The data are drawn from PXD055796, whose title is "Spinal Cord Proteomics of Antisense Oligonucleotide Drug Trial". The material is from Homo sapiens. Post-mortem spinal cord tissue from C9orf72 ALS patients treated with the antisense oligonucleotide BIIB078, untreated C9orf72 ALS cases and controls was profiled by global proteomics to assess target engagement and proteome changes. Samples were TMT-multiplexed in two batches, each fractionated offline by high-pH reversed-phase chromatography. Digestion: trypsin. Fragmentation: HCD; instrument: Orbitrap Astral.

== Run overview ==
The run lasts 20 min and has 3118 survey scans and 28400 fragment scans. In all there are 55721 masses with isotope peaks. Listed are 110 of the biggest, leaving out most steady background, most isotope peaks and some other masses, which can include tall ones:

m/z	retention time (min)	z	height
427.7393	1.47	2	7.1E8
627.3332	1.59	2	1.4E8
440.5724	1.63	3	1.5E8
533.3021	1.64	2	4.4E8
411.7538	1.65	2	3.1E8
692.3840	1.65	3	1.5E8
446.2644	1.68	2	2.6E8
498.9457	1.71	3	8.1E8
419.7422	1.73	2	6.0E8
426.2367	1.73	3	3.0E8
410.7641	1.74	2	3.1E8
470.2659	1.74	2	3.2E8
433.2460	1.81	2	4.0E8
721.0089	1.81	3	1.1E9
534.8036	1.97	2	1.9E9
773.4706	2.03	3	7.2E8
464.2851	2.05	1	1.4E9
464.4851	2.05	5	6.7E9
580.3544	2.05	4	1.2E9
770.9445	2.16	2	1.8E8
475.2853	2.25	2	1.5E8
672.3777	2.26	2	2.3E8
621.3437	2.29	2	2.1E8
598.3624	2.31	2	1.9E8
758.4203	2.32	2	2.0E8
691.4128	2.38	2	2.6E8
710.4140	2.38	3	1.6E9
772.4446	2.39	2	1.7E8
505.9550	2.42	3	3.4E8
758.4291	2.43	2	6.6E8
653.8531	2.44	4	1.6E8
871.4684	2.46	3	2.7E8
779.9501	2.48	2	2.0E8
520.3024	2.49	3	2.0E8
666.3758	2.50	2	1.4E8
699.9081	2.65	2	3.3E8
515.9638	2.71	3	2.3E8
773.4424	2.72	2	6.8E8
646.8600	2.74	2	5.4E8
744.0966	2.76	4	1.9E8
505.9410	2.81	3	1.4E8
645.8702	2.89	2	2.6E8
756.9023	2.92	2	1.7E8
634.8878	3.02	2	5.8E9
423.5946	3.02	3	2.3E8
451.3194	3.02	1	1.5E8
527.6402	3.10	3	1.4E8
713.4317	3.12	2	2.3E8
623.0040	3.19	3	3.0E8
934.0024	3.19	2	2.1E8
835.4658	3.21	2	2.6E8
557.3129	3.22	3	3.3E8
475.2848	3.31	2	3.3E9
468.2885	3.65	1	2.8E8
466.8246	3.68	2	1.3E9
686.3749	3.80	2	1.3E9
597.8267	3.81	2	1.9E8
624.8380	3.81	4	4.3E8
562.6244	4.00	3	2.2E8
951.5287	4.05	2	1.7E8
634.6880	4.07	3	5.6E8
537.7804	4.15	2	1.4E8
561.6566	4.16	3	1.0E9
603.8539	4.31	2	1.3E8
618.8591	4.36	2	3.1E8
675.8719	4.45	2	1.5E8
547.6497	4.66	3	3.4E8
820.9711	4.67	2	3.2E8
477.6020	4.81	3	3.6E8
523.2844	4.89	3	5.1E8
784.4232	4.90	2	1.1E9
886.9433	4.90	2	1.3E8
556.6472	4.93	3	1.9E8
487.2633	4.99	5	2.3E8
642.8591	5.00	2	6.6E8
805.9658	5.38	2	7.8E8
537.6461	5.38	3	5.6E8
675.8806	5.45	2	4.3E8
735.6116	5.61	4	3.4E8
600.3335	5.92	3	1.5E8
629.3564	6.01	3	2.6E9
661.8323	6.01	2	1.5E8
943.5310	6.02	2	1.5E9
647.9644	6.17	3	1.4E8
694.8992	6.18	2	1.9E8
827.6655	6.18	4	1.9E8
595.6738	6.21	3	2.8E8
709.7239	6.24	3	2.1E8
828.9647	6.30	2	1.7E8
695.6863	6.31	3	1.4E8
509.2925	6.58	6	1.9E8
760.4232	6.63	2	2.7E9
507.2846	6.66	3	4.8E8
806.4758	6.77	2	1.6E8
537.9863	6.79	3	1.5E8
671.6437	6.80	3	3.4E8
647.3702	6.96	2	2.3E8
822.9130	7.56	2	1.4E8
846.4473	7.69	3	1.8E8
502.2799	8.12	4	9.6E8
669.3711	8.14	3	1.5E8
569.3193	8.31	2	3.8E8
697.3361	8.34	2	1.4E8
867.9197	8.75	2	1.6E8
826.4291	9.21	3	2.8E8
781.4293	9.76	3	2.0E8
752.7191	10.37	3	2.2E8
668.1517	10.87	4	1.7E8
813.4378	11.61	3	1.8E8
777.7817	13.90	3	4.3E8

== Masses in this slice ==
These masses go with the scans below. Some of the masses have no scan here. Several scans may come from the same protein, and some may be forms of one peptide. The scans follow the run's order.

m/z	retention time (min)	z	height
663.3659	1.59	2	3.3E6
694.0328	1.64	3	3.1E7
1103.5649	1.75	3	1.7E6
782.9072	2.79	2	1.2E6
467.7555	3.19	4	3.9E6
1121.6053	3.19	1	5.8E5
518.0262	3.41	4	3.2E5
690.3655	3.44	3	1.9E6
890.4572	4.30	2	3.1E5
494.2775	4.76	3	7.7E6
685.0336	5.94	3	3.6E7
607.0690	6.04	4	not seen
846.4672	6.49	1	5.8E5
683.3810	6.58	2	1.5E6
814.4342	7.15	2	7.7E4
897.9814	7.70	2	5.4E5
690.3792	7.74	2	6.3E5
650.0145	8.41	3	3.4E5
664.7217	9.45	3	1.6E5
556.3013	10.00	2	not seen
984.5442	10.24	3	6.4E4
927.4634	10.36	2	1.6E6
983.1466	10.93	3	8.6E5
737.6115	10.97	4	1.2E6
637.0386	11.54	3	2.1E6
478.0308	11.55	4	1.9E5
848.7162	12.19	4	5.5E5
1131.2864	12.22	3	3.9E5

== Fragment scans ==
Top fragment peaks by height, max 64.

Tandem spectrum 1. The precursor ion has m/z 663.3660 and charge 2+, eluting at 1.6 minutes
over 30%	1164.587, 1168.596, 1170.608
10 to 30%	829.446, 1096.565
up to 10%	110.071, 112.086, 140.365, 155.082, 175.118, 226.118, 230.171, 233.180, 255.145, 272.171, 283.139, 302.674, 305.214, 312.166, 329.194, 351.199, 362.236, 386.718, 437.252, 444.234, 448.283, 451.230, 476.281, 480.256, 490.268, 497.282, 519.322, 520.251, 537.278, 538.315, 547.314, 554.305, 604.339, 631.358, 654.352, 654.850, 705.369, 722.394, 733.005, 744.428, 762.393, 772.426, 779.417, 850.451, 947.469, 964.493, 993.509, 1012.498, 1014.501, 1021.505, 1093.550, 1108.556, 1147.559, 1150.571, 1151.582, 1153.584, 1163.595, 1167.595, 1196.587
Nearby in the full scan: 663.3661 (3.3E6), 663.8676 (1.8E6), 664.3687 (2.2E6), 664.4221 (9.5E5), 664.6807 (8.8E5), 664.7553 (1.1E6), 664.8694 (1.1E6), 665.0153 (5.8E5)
Leading candidate: (tmtpro)-GNAGPAGPAGPR
Probability correct: 0.99
Not ruled out: nothing close
From: Collagen alpha-2(I) chain (COL1A2, P08123)
What each peak is: 175.118 is y1 | 272.171 is y2 | 329.194 is y3 | 497.282 is y5 | 554.305 is y6 | 722.394 is y8 | 779.417 is y9 | 850.451 is y10 | 964.493 is y11 | 362.236 is b1 | 476.281 is b2 | 547.314 is b3 | 604.339 is b4 | 772.426 is b6 | 829.446 is b7 | 255.145 is y2-NH3 | 312.166 is y3-NH3 | 480.256 is y5-NH3 | 537.278 is y6-NH3 | 705.369 is y8-NH3 | 762.393 is y9-NH3 | 947.469 is y11-NH3 | 448.283 is a2 | 519.322 is a3 | 744.428 is a6 | 654.352 is prec-H2O++ | 654.850 is prec-NH3++ | 226.118 is internal AGP | 283.139 is internal GPAG | 451.230 is internal PAGPAG | 112.086 is imm(R-NH3) | 305.214 is intact tag

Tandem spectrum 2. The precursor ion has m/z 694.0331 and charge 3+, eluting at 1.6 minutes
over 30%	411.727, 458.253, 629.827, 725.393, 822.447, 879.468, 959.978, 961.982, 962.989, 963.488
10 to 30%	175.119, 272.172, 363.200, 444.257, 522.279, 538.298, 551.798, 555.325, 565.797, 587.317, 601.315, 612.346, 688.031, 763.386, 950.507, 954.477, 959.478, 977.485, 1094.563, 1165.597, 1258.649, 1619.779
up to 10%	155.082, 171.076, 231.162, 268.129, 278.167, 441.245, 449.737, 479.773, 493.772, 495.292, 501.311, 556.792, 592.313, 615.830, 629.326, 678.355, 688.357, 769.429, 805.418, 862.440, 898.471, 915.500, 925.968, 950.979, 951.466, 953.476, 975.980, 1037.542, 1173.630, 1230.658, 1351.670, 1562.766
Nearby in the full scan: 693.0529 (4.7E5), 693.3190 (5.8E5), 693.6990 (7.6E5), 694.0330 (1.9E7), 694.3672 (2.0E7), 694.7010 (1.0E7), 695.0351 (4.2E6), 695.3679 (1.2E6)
Leading candidate: (tmtpro)-RGPNGEAGSAGPP(ox)GPP(ox)GLR
Probability correct: 0.75
Not ruled out: nothing close
From: Collagen alpha-2(I) chain (COL1A2, P08123), if the peptide is right
What each peak is: 175.119 is y1 | 555.325 is y5 | 278.167 is y5++ | 612.346 is y6 | 725.393 is y7 | 363.200 is y7++ | 822.447 is y8 | 411.727 is y8++ | 879.468 is y9 | 950.507 is y10 | 1037.542 is y11 | 1094.563 is y12 | 1165.597 is y13 | 1351.670 is y15 | 1562.766 is y17 | 1619.779 is y18 | 231.162 is b1++ | 915.500 is b6 | 458.253 is b6++ | 493.772 is b7++ | 522.279 is b8++ | 565.797 is b9++ | 601.315 is b10++ | 1258.649 is b11 | 629.827 is b11++ | 678.355 is b12++ | 763.386 is b14++ | 441.245 is y4-NH3 | 538.298 is y5-NH3 | 805.418 is y8-NH3 | 862.440 is y9-NH3 | 501.311 is b2-NH3 | 769.429 is b5-NH3 | 898.471 is b6-NH3 | 449.737 is b6-NH3++ | 556.792 is b9-H2O++ | 592.313 is b10-H2O++ | 1230.658 is a11 | 688.031 is prec-H2O+++ | 688.357 is prec-NH3+++ | 155.082 is internal GP | 171.076 is internal P(ox)G | 268.129 is internal GPP(ox)

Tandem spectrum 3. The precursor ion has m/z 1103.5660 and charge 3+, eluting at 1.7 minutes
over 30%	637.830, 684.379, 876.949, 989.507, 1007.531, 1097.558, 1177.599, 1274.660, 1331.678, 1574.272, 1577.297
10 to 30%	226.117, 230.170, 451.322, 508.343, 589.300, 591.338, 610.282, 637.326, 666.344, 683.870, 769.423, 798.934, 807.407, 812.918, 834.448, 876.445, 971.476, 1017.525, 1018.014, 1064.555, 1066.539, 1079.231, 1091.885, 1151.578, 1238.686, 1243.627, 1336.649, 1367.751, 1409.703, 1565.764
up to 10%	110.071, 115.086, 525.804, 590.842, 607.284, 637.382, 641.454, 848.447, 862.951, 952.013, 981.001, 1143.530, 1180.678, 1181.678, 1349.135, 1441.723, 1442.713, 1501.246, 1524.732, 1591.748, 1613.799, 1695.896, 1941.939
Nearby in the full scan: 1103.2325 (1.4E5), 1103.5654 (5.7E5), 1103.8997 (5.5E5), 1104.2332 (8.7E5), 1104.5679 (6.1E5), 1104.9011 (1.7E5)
Leading candidate: (tmtpro)-GESGNK(tmtpro)GEP(ox)GSAGPQGPP(ox)GPSGEEGK(tmtpro)
Probability correct: 0.70
Not ruled out: nothing close
From: Collagen alpha-2(I) chain (COL1A2, P08123), if the peptide is right
What each peak is: 451.322 is y1 | 508.343 is y2 | 637.382 is y3 | 1007.531 is y7 | 1064.555 is y8 | 1177.599 is y9 | 589.300 is y9++ | 1274.660 is y10 | 637.830 is y10++ | 1331.678 is y11 | 666.344 is y11++ | 1613.799 is y14 | 807.407 is y14++ | 1941.939 is y18 | 971.476 is y18++ | 1409.703 is y24++ | 1181.678 is b6 | 591.338 is b6++ | 1238.686 is b7 | 1367.751 is b8 | 684.379 is b8++ | 769.423 is b10++ | 812.918 is b11++ | 1695.896 is b12 | 848.447 is b12++ | 876.949 is b13++ | 989.507 is b15++ | 1018.014 is b16++ | 1066.539 is b17++ | 1151.578 is b19++ | 1243.627 is b21++ | 1336.649 is b23++ | 1441.723 is y12-H2O | 1442.713 is y12-NH3 | 981.001 is b15-NH3++ | 1097.558 is prec-H2O+++ | 226.117 is internal PQ

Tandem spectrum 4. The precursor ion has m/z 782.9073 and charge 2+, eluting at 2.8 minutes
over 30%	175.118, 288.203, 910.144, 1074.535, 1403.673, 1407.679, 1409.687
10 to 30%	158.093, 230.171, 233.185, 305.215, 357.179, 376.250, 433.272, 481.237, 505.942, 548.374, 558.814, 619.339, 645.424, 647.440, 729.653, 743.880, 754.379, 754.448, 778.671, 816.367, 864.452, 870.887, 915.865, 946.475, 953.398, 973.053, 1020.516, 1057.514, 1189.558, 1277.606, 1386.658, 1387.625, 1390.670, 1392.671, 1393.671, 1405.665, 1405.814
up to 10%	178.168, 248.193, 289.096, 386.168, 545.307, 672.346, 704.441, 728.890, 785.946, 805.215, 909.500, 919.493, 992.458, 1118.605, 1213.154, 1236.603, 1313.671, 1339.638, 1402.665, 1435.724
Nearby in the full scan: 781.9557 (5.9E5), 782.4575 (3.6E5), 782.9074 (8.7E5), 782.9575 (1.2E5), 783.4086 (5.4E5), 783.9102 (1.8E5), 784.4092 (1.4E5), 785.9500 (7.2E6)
Leading candidate: (tmtpro)-ADQLC(cam)QQELR
Probability correct: 0.99
Not ruled out: nothing close
From: Peripherin (PRPH, P41219)
What each peak is: 175.118 is y1 | 288.203 is y2 | 545.307 is y4 | 946.475 is y7 | 1074.535 is y8 | 1189.558 is y9 | 376.250 is b1 | 619.339 is b3 | 1020.516 is b6 | 1277.606 is b8 | 158.093 is y1-NH3 | 816.367 is y6-NH3 | 1057.514 is y8-NH3 | 386.168 is internal QQE | 305.215 is intact tag

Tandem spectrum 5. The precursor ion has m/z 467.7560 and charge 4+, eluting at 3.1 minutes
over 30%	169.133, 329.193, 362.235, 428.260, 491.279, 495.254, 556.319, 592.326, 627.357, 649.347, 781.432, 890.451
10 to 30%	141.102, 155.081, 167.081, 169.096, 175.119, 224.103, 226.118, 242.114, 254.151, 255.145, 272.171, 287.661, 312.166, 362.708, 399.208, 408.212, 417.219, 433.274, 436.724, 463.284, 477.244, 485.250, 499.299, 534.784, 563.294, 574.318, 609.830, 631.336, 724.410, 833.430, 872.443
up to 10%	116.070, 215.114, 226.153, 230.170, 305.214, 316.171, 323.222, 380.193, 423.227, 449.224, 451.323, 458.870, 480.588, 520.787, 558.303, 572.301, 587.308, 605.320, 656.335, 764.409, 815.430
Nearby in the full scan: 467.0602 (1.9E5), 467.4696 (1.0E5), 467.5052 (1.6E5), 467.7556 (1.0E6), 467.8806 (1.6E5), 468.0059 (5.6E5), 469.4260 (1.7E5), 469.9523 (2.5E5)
Leading candidate: (tmtpro)-GETGPSGPVGPAGAVGPR with an M+1 precursor
Probability correct: 0.99
Not ruled out: nothing close
From: Collagen alpha-2(I) chain (COL1A2, P08123)
What each peak is: 175.119 is y1 | 272.171 is y2 | 329.193 is y3 | 428.260 is y4 | 499.299 is y5 | 556.319 is y6 | 627.357 is y7 | 724.410 is y8 | 362.708 is y8++ | 781.432 is y9 | 609.830 is y14++ | 362.235 is b1 | 491.279 is b2 | 592.326 is b3 | 649.347 is b4 | 833.430 is b6 | 890.451 is b7 | 255.145 is y2-NH3 | 312.166 is y3-NH3 | 764.409 is y9-NH3 | 574.318 is b3-H2O | 631.336 is b4-H2O | 872.443 is b7-H2O | 463.284 is a2 | 141.102 is internal PA-CO | 155.081 is internal GP | 169.096 is internal PA | 224.103 is internal GPS-H2O | 226.118 is internal GPA | 242.114 is internal GPS | 254.151 is internal GPV | 495.254 is internal PSGPVG | 305.214 is intact tag

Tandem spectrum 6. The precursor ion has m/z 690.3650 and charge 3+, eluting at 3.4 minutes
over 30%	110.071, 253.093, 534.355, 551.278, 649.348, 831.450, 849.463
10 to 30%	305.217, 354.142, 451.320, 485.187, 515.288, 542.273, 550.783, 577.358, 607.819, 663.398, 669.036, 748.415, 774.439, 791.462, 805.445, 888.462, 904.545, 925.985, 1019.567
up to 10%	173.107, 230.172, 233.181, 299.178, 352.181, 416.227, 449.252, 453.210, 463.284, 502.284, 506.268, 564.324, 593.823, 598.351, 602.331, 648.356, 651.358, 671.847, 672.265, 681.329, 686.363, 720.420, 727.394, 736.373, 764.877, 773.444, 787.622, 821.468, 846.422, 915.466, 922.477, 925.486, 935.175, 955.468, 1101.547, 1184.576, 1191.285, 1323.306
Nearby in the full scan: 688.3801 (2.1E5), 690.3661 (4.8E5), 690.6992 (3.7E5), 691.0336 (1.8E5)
Leading candidate: (tmtpro)-GTADVTHDLQEM(ox)K(tmtpro)
Probability correct: 0.99
Not ruled out: nothing close
From: Solute carrier family 2, facilitated glucose transporter member 1 (SLC2A1, P11166)
What each peak is: 451.320 is y1 | 598.351 is y2 | 727.394 is y3 | 463.284 is b2 | 649.348 is b4 | 748.415 is b5 | 849.463 is b6 | 1101.547 is b8 | 551.278 is b8++ | 607.819 is b9++ | 671.847 is b10++ | 736.373 is b11++ | 534.355 is y2-CH4SO | 663.398 is y3-CH4SO | 791.462 is y4-CH4SO | 904.545 is y5-CH4SO | 1019.567 is y6-CH4SO | 831.450 is b6-H2O | 542.273 is b8-H2O++ | 720.420 is a5 | 821.468 is a6 | 669.036 is prec-CH4SO+++ | 253.093 is internal HD | 354.142 is internal THD | 453.210 is internal DVTH | 110.071 is imm(H)

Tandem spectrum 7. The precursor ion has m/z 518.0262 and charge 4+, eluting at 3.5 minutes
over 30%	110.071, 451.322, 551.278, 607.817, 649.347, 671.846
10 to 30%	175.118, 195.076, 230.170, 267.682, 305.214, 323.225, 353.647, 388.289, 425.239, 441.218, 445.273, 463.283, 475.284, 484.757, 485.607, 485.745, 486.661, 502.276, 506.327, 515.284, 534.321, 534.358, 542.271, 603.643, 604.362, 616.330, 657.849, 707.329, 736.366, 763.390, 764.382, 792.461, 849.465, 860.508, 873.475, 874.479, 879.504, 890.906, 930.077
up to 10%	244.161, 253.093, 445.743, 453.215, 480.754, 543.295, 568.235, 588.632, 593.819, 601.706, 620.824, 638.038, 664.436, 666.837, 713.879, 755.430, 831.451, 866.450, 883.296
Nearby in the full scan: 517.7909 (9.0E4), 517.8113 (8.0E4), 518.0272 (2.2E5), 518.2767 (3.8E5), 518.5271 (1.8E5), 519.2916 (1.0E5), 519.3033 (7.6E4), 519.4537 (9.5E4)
Same neutral mass as scan 6, in a different charge state and at about the same time. Shared peaks include that scan's b2, b4, b6, b8++, b9++, b10++, b11++ and y1.
Leading candidate: (tmtpro)-GTADVTHDLQEM(ox)K(tmtpro)
Probability correct: 0.99
Not ruled out: nothing close
From: Solute carrier family 2, facilitated glucose transporter member 1 (SLC2A1, P11166)
What each peak is: 451.322 is y1 | 463.283 is b2 | 534.321 is b3 | 649.347 is b4 | 849.465 is b6 | 551.278 is b8++ | 607.817 is b9++ | 671.846 is b10++ | 736.366 is b11++ | 534.358 is y2-CH4SO | 445.273 is b2-H2O | 831.451 is b6-H2O | 484.757 is b7-H2O++ | 542.271 is b8-H2O++ | 506.327 is a3 | 110.071 is imm(H) | 305.214 is intact tag

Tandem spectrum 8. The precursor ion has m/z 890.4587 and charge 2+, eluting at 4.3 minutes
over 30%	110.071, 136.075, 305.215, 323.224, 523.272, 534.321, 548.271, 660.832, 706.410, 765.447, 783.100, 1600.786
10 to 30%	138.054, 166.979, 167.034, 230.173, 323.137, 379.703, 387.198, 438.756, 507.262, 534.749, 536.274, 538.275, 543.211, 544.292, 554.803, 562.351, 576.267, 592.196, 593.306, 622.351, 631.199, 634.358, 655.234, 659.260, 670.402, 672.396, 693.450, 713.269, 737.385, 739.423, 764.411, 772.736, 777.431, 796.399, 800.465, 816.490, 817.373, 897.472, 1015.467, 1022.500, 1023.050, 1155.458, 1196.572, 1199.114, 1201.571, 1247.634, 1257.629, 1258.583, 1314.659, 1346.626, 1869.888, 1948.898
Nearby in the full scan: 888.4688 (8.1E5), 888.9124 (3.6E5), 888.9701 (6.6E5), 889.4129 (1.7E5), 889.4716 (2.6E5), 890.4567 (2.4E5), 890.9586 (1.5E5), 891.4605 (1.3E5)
Leading candidate: unknown

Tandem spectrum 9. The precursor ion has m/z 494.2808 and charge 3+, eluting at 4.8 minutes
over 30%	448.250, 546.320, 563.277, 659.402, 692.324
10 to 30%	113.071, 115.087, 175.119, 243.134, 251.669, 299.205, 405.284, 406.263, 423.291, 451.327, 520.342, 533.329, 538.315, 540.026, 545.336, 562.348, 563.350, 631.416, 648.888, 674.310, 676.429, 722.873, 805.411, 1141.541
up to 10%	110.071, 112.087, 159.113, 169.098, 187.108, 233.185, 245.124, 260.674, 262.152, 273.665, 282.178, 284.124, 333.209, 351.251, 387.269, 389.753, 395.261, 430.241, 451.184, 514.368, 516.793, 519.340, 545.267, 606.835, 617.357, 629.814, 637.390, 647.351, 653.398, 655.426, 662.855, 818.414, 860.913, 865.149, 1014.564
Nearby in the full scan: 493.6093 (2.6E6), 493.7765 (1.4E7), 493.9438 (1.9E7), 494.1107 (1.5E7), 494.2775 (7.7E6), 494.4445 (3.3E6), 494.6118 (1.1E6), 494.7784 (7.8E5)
Leading candidate: (tmtpro)-TR(cit)LLEDSVSR
Probability correct: 0.90
Not ruled out: nothing close
From: Paralemmin-1 (PALM, O75781)
What each peak is: 175.119 is y1 | 262.152 is y2 | 448.250 is y4 | 563.277 is y5 | 692.324 is y6 | 805.411 is y7 | 406.263 is b1 | 563.350 is b2 | 282.178 is b2++ | 676.429 is b3 | 395.261 is b4++ | 245.124 is y2-NH3 | 430.241 is y4-H2O | 545.267 is y5-H2O | 674.310 is y6-H2O | 545.336 is b2-H2O | 546.320 is b2-NH3 | 273.665 is b2-NH3++ | 659.402 is b3-NH3 | 159.113 is internal SV-CO | 169.098 is internal SV-H2O | 187.108 is internal SV | 243.134 is internal LE | 112.087 is imm(R-NH3)

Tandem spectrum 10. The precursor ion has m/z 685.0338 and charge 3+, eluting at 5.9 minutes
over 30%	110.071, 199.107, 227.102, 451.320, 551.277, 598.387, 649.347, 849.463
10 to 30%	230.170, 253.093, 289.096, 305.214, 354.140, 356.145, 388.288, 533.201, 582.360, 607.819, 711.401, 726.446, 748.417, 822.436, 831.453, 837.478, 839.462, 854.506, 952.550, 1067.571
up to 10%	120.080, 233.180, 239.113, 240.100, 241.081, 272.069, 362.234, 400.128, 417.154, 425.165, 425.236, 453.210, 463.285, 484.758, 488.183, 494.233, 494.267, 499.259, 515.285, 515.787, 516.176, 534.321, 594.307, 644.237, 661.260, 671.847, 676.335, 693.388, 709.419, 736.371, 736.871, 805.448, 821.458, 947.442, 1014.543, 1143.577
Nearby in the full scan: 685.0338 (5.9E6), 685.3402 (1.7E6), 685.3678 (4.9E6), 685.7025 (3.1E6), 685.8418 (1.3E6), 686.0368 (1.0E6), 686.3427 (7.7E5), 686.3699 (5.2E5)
Relative to scan 6, the neutral mass is about 15.99 Da lighter. The peaks in common include that scan's b4, b5, b6, b8++, b9++, b10++, b11++ and y1. Shifted by that mass: that scan's y2 to 582.360, y3 to 711.401.
Leading candidate: (tmtpro)-GTADVTHDLQEMK(tmtpro)
Probability correct: 0.99
Not ruled out: nothing close
From: Solute carrier family 2, facilitated glucose transporter member 1 (SLC2A1, P11166)
What each peak is: 451.320 is y1 | 582.360 is y2 | 711.401 is y3 | 839.462 is y4 | 952.550 is y5 | 1067.571 is y6 | 362.234 is b1 | 463.285 is b2 | 534.321 is b3 | 649.347 is b4 | 748.417 is b5 | 849.463 is b6 | 551.277 is b8++ | 607.819 is b9++ | 671.847 is b10++ | 736.371 is b11++ | 693.388 is y3-H2O | 821.458 is y4-H2O | 822.436 is y4-NH3 | 594.307 is y7-NH3++ | 831.453 is b6-H2O | 484.758 is b7-H2O++ | 239.113 is internal TH | 253.093 is internal HD | 354.140 is internal THD | 453.210 is internal DVTH | 494.233 is internal HDLQ | 110.071 is imm(H) | 305.214 is intact tag | 736.871 is b11++ isotope

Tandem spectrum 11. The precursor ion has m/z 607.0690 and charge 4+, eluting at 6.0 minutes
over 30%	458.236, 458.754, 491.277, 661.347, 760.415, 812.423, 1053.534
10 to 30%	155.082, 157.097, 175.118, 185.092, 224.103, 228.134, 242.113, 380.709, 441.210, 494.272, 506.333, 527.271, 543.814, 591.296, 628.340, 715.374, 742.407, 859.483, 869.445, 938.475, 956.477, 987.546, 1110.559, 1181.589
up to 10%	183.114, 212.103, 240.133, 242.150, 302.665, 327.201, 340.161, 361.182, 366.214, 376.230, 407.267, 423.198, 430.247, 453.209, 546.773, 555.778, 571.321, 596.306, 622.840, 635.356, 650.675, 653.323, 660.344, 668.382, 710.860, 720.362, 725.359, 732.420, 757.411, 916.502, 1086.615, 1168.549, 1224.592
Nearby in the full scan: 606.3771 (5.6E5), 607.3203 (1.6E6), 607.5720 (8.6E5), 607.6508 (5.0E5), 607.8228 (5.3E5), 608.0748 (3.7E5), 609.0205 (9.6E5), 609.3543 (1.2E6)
Leading candidate: (tmtpro)-GEP(ox)GVVGAVGTAGPSGPSGLPGER
Probability correct: 0.75
Not ruled out: nothing close
From: Collagen alpha-2(I) chain (COL1A2, P08123), if the peptide is right
What each peak is: 175.118 is y1 | 361.182 is y3 | 458.236 is y4 | 571.321 is y5 | 628.340 is y6 | 715.374 is y7 | 812.423 is y8 | 869.445 is y9 | 956.477 is y10 | 1053.534 is y11 | 527.271 is y11++ | 1110.559 is y12 | 555.778 is y12++ | 1181.589 is y13 | 591.296 is y13++ | 491.277 is b2 | 661.347 is b4 | 760.415 is b5 | 859.483 is b6 | 916.502 is b7 | 987.546 is b8 | 1086.615 is b9 | 441.210 is y4-NH3 | 938.475 is y10-H2O | 546.773 is y12-H2O++ | 710.860 is y16-H2O++ | 742.407 is b5-H2O | 732.420 is a5 | 155.082 is internal GP | 157.097 is internal GV | 185.092 is internal PS | 224.103 is internal GPS-H2O | 228.134 is internal VGA | 242.113 is internal GPS | 327.201 is internal VVGA

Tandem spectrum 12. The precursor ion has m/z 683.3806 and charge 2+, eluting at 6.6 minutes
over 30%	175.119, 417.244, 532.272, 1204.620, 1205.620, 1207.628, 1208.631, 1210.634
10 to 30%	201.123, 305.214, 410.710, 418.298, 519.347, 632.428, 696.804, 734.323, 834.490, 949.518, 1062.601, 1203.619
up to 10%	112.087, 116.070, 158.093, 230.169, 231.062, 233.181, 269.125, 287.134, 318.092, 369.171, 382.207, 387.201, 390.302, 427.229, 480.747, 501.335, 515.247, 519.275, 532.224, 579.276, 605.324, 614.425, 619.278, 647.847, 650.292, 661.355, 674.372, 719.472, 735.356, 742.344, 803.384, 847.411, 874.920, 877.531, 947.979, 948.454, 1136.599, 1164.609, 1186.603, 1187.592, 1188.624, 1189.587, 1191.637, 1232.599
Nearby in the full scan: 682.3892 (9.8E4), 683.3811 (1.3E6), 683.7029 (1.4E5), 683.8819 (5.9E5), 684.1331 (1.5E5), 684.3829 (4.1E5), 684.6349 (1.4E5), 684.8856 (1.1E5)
Leading candidate: (tmtpro)-LESLSDLER
Probability correct: 0.98
Not ruled out: nothing close
From: Lysine-specific demethylase 5B (KDM5B, Q9UGL1)
What each peak is: 175.119 is y1 | 417.244 is y3 | 532.272 is y4 | 948.454 is y8 | 418.298 is b1 | 834.490 is b5 | 949.518 is b6 | 1062.601 is b7 | 1191.637 is b8 | 158.093 is y1-NH3 | 287.134 is y2-NH3 | 515.247 is y4-NH3 | 390.302 is a1 | 519.347 is a2 | 674.372 is prec-H2O++ | 201.123 is internal SL | 112.087 is imm(R-NH3) | 305.214 is intact tag

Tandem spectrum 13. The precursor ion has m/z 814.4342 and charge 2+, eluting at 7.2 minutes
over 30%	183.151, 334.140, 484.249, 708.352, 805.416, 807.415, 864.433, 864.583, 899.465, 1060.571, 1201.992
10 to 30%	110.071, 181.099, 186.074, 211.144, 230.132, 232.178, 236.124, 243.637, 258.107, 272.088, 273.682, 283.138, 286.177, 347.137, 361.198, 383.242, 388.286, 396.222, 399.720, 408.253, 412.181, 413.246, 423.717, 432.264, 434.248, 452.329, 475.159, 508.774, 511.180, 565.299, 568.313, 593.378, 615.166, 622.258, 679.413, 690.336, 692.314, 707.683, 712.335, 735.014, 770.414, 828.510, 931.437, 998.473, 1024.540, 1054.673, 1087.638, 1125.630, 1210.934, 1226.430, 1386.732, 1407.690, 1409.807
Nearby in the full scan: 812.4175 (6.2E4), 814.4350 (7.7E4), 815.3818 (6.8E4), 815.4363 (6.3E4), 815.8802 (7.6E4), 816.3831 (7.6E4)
Leading candidate: (tmtpro)-GSDGSVGPVGPAGPIG
Probability correct: 0.45
Not ruled out: nothing close
From: Collagen alpha-2(I) chain (COL1A2, P08123), if the peptide is right
What each peak is: 286.177 is y3 | 568.313 is y7 | 708.352 is b5 | 807.415 is b6 | 864.433 is b7 | 1060.571 is b9 | 690.336 is b5-H2O | 805.416 is prec-H2O++

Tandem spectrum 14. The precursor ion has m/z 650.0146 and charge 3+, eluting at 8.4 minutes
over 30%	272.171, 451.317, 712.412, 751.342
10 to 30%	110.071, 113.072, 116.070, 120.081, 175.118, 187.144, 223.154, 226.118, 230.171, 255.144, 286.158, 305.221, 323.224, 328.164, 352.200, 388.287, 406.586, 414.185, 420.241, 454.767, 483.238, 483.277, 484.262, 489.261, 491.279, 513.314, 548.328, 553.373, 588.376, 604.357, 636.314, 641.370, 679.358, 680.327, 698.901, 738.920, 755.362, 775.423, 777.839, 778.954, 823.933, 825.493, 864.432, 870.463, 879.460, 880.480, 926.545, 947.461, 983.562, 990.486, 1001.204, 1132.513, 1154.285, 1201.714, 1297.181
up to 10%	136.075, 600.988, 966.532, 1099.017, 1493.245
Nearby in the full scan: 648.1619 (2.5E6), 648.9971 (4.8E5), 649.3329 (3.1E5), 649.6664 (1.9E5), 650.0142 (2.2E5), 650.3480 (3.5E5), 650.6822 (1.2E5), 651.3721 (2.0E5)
Leading candidate: (tmtpro)-DSEDITGTLAQQLPR
Probability correct: 0.99
Not ruled out: nothing close
From: Ankyrin repeat domain-containing protein 16 (ANKRD16, Q6P6B7)
What each peak is: 175.118 is y1 | 272.171 is y2 | 513.314 is y4 | 641.370 is y5 | 712.412 is y6 | 825.493 is y7 | 926.545 is y8 | 983.562 is y9 | 420.241 is b1 | 636.314 is b3 | 751.342 is b4 | 864.432 is b5 | 255.144 is y2-NH3 | 454.767 is y8-H2O++ | 966.532 is y9-NH3 | 483.277 is y9-H2O++ | 489.261 is b2-H2O | 947.461 is b6-H2O | 328.164 is internal AQQ

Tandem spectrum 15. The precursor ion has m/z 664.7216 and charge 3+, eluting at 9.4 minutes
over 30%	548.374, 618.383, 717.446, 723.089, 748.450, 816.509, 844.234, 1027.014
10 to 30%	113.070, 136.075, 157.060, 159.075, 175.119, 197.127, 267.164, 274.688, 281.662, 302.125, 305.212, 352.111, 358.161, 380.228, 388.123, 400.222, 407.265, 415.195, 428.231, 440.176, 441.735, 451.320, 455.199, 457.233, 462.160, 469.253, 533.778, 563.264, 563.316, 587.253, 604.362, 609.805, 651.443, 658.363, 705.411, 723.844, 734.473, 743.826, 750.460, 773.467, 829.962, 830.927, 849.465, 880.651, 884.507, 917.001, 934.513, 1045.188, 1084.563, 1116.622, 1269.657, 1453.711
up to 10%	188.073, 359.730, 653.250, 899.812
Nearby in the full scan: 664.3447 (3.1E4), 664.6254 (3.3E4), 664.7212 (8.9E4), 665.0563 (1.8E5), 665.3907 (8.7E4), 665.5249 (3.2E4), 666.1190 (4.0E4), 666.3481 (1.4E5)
Leading candidate: (tmtpro)-AELVVIEDAAEPK(tmtpro)
Probability correct: 0.99
Not ruled out: nothing close
From: Paralemmin-1 (PALM, O75781)
What each peak is: 451.320 is y1 | 548.374 is y2 | 274.688 is y2++ | 748.450 is y4 | 934.513 is y6 | 618.383 is b3 | 717.446 is b4 | 816.509 is b5 | 358.161 is internal IED | 305.212 is intact tag

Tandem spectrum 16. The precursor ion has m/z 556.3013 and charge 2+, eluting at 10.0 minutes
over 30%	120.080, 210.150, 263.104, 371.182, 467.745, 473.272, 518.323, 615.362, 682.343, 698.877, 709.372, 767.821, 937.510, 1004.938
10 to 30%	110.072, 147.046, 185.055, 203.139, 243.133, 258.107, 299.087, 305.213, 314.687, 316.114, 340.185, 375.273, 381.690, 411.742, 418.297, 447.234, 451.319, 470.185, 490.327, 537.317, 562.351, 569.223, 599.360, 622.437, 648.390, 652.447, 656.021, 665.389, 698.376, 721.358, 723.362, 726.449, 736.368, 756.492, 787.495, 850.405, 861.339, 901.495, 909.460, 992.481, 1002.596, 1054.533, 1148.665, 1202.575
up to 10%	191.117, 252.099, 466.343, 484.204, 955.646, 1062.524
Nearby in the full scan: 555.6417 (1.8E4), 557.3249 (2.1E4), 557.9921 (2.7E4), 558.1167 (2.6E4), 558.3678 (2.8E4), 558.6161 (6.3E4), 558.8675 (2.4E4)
Leading candidate: unknown

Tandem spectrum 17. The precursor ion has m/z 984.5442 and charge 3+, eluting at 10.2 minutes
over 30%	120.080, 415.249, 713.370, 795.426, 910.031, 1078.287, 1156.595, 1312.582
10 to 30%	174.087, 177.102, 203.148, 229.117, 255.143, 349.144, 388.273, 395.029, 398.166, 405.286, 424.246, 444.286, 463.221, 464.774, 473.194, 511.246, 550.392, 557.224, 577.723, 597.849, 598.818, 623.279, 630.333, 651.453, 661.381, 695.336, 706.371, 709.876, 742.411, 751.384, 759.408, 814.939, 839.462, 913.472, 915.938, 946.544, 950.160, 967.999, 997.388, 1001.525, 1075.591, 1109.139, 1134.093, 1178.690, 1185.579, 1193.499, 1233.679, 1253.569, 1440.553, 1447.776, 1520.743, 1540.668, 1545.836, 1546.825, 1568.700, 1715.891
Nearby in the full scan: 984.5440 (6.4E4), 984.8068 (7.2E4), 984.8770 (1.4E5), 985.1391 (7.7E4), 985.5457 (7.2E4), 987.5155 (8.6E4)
Leading candidate: (tmtpro)-DLQVSVESQQVQQVEVEATVK(tmtpro)
Probability correct: 0.65
Not ruled out: nothing close
From: Peripherin (PRPH, P41219), if the peptide is right
What each peak is: 550.392 is y2 | 1178.690 is y8 | 661.381 is b3 | 946.544 is b6 | 1075.591 is b7

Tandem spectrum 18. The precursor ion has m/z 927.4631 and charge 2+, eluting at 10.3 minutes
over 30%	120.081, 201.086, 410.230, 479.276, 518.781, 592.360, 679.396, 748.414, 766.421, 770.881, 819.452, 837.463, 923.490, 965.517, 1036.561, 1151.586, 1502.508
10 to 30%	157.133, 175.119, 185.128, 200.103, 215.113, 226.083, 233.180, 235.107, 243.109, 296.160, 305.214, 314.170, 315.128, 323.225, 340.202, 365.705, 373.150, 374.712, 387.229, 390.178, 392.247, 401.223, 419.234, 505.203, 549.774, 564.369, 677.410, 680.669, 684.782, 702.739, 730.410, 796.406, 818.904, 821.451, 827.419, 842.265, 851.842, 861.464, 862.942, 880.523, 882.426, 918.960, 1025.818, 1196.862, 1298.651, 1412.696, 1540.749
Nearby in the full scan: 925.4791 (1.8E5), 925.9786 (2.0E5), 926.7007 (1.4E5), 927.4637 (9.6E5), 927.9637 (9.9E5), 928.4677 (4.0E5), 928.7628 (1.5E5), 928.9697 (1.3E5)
Leading candidate: (tmtpro)-SSLSSDYDPFIYR
Probability correct: 0.30
Not ruled out: nothing close
From: E3 ubiquitin-protein ligase ZNRF3 (ZNRF3, Q9ULT6), if the peptide is right
What each peak is: 175.119 is y1 | 392.247 is b1 | 479.276 is b2 | 592.360 is b3 | 679.396 is b4 | 766.421 is b5 | 748.414 is b5-H2O | 564.369 is a3 | 918.960 is prec-NH3++ | 120.081 is imm(F) | 305.214 is intact tag

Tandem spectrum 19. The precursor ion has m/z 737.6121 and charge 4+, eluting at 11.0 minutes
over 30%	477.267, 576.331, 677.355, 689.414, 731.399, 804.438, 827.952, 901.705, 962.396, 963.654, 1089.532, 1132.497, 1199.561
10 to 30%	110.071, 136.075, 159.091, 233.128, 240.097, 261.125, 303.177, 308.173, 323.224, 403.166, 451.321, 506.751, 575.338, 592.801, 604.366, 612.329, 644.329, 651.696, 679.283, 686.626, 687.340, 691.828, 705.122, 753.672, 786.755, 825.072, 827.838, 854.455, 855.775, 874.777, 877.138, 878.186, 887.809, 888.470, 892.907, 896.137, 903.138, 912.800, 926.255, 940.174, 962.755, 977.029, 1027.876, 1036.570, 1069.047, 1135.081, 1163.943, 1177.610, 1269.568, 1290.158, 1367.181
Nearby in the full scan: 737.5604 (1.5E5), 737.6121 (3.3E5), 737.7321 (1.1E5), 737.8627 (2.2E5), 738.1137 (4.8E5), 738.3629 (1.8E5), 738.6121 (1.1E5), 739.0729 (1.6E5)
Leading candidate: (tmtpro)-GDVIDPYVC(cam)IEIHGIPADC(cam)SEQR
Probability correct: 0.99
Not ruled out: nothing close
From: Inactive phospholipase C-like protein 1 (PLCL1, Q15111)
What each peak is: 303.177 is y2 | 679.283 is y5 | 962.396 is y8 | 1132.497 is y10 | 1269.568 is y11 | 691.828 is y12++ | 892.907 is y15++ | 753.672 is y19+++ | 477.267 is b2 | 576.331 is b3 | 689.414 is b4 | 804.438 is b5 | 1135.081 is b18++ | 308.173 is internal IHG | 403.166 is internal C(cam)IE | 110.071 is imm(H) | 136.075 is imm(Y)

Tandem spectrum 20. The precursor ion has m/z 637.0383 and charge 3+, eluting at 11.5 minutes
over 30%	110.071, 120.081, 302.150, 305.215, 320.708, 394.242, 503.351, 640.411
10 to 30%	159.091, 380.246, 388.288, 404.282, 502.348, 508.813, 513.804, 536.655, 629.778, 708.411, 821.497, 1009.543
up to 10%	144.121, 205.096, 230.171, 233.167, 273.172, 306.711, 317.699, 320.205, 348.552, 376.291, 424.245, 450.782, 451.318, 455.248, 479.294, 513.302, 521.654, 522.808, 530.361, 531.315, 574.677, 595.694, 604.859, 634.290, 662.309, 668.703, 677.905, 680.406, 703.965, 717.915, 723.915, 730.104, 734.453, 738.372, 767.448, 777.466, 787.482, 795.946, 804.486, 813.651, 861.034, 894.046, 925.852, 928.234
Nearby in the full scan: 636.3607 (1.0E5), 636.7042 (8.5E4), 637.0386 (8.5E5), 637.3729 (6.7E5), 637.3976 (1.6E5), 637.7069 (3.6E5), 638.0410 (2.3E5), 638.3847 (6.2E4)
Leading candidate: (tmtpro)-VVHFLGSMK(tmtpro)PW
Probability correct: 0.99
Not ruled out: nothing close
From: Glycogenin-2 (GYG2, O15488)
What each peak is: 205.096 is y1 | 302.150 is y2 | 734.453 is y3 | 1009.543 is y6 | 404.282 is b1 | 503.351 is b2 | 640.411 is b3 | 320.708 is b3++ | 787.482 is b4 | 394.242 is b4++ | 450.782 is b5++ | 479.294 is b6++ | 522.808 is b7++ | 804.486 is b9++ | 513.804 is b7-H2O++ | 376.291 is a1 | 530.361 is internal K(tmtpro)P | 110.071 is imm(H) | 120.081 is imm(F) | 159.091 is imm(W) | 305.215 is intact tag

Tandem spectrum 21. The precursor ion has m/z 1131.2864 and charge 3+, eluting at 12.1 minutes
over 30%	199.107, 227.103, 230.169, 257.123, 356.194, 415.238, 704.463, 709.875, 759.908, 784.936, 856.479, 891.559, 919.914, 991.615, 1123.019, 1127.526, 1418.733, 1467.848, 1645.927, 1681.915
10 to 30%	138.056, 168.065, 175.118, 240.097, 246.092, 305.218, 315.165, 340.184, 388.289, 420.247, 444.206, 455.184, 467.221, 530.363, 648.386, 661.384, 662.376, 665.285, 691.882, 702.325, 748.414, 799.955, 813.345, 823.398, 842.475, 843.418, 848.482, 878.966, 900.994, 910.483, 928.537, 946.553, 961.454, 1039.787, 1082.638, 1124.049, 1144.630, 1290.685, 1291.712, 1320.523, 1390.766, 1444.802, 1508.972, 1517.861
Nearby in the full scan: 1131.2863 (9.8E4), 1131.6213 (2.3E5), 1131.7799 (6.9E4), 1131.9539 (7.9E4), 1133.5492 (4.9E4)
Leading candidate: (tmtpro)-DLQVSVESQQVQQVEVEATVK(tmtpro)PELT
Probability correct: 0.75
Not ruled out: nothing close
From: Peripherin (PRPH, P41219), if the peptide is right
What each peak is: 891.559 is y5 | 420.247 is b1 | 661.384 is b3 | 946.553 is b6 | 1290.685 is b9 | 1418.733 is b10 | 928.537 is b6-H2O | 1144.630 is b8-H2O

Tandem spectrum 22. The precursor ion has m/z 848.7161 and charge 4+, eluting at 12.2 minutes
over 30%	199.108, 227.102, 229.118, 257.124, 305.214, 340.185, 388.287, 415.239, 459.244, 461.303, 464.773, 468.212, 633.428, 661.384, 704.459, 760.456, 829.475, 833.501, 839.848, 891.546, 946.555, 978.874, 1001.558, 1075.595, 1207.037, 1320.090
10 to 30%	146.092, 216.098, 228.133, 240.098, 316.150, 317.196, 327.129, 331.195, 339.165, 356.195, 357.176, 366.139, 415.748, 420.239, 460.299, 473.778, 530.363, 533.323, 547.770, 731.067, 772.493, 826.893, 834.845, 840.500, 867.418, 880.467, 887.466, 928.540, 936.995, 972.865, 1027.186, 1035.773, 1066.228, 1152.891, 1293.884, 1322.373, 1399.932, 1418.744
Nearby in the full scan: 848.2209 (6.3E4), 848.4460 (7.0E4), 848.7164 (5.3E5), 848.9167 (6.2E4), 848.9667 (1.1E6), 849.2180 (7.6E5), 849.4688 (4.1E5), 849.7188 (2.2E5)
Leading candidate: (tmtpro)-DLQVSVESQQVQQVEVEATVK(tmtpro)PELT
Probability correct: 0.90
Not ruled out: nothing close
From: Peripherin (PRPH, P41219)
What each peak is: 459.244 is y4 | 891.546 is y5 | 420.239 is b1 | 533.323 is b2 | 661.384 is b3 | 760.456 is b4 | 946.555 is b6 | 1075.595 is b7 | 1418.744 is b10 | 829.475 is b5-H2O | 928.540 is b6-H2O | 316.150 is internal SVE | 339.165 is internal QVE-H2O | 340.185 is internal PEL | 356.195 is internal QQV | 357.176 is internal QVE | 633.428 is internal TVK(tmtpro) | 704.459 is internal ATVK(tmtpro) | 772.493 is internal K(tmtpro)PEL | 305.214 is intact tag

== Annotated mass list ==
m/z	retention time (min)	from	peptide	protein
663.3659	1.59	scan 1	(tmtpro)-GNAGPAGPAGPR	COL1A2
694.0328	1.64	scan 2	(tmtpro)-RGPNGEAGSAGPP(ox)GPP(ox)GLR (uncertain)	COL1A2, if the peptide is right
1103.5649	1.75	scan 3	(tmtpro)-GESGNK(tmtpro)GEP(ox)GSAGPQGPP(ox)GPSGEEGK(tmtpro) (uncertain)	COL1A2, if the peptide is right
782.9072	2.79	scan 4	(tmtpro)-ADQLC(cam)QQELR	PRPH
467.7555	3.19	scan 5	(tmtpro)-GETGPSGPVGPAGAVGPR with an M+1 precursor	COL1A2
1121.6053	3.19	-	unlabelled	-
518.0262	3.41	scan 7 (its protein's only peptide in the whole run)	(tmtpro)-GTADVTHDLQEM(ox)K(tmtpro)	SLC2A1 (rests on one peptide)
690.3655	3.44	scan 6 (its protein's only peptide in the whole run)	(tmtpro)-GTADVTHDLQEM(ox)K(tmtpro)	SLC2A1 (rests on one peptide)
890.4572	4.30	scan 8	unlabelled	-
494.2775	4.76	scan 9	(tmtpro)-TR(cit)LLEDSVSR	PALM
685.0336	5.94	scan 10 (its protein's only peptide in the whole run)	(tmtpro)-GTADVTHDLQEMK(tmtpro)	SLC2A1 (rests on one peptide)
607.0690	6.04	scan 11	(tmtpro)-GEP(ox)GVVGAVGTAGPSGPSGLPGER (uncertain)	COL1A2, if the peptide is right
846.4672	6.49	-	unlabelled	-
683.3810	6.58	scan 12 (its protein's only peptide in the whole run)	(tmtpro)-LESLSDLER	KDM5B (rests on one peptide)
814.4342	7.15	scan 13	(tmtpro)-GSDGSVGPVGPAGPIG (only a guess)	COL1A2, if the peptide is right
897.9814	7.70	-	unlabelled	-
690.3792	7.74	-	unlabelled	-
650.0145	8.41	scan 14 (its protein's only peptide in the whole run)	(tmtpro)-DSEDITGTLAQQLPR	ANKRD16 (rests on one peptide)
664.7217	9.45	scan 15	(tmtpro)-AELVVIEDAAEPK(tmtpro)	PALM
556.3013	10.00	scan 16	unlabelled	-
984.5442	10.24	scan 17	(tmtpro)-DLQVSVESQQVQQVEVEATVK(tmtpro) (uncertain)	PRPH, if the peptide is right
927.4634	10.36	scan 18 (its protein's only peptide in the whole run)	(tmtpro)-SSLSSDYDPFIYR (only a guess)	ZNRF3, if the peptide is right (rests on one peptide)
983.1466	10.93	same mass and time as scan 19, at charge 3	(tmtpro)-GDVIDPYVC(cam)IEIHGIPADC(cam)SEQR	PLCL1
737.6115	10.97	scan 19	(tmtpro)-GDVIDPYVC(cam)IEIHGIPADC(cam)SEQR	PLCL1
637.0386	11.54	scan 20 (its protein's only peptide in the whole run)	(tmtpro)-VVHFLGSMK(tmtpro)PW	GYG2 (rests on one peptide)
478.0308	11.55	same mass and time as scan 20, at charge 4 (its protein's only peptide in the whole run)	(tmtpro)-VVHFLGSMK(tmtpro)PW	GYG2 (rests on one peptide)
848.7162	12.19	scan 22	(tmtpro)-DLQVSVESQQVQQVEVEATVK(tmtpro)PELT	PRPH
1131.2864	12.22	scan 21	(tmtpro)-DLQVSVESQQVQQVEVEATVK(tmtpro)PELT (uncertain)	PRPH, if the peptide is right

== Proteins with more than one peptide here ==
- Scans 1 and 5: 2 peptides of Collagen alpha-2(I) chain (COL1A2, P08123). These scans cover residues 271-282 and 979-996 of its 1366 residues. Scans 2, 3, 11 and 13 may belong here too.
- Scans 4 and 22: 2 peptides of Peripherin (PRPH, P41219). These scans cover residues 140-149 and 238-262 of its 470 residues. Scans 17 and 21 may belong here too.
- Scans 9 and 15: 2 peptides of Paralemmin-1 (PALM, O75781). These scans cover residues 81-90 and 326-338 of its 387 residues.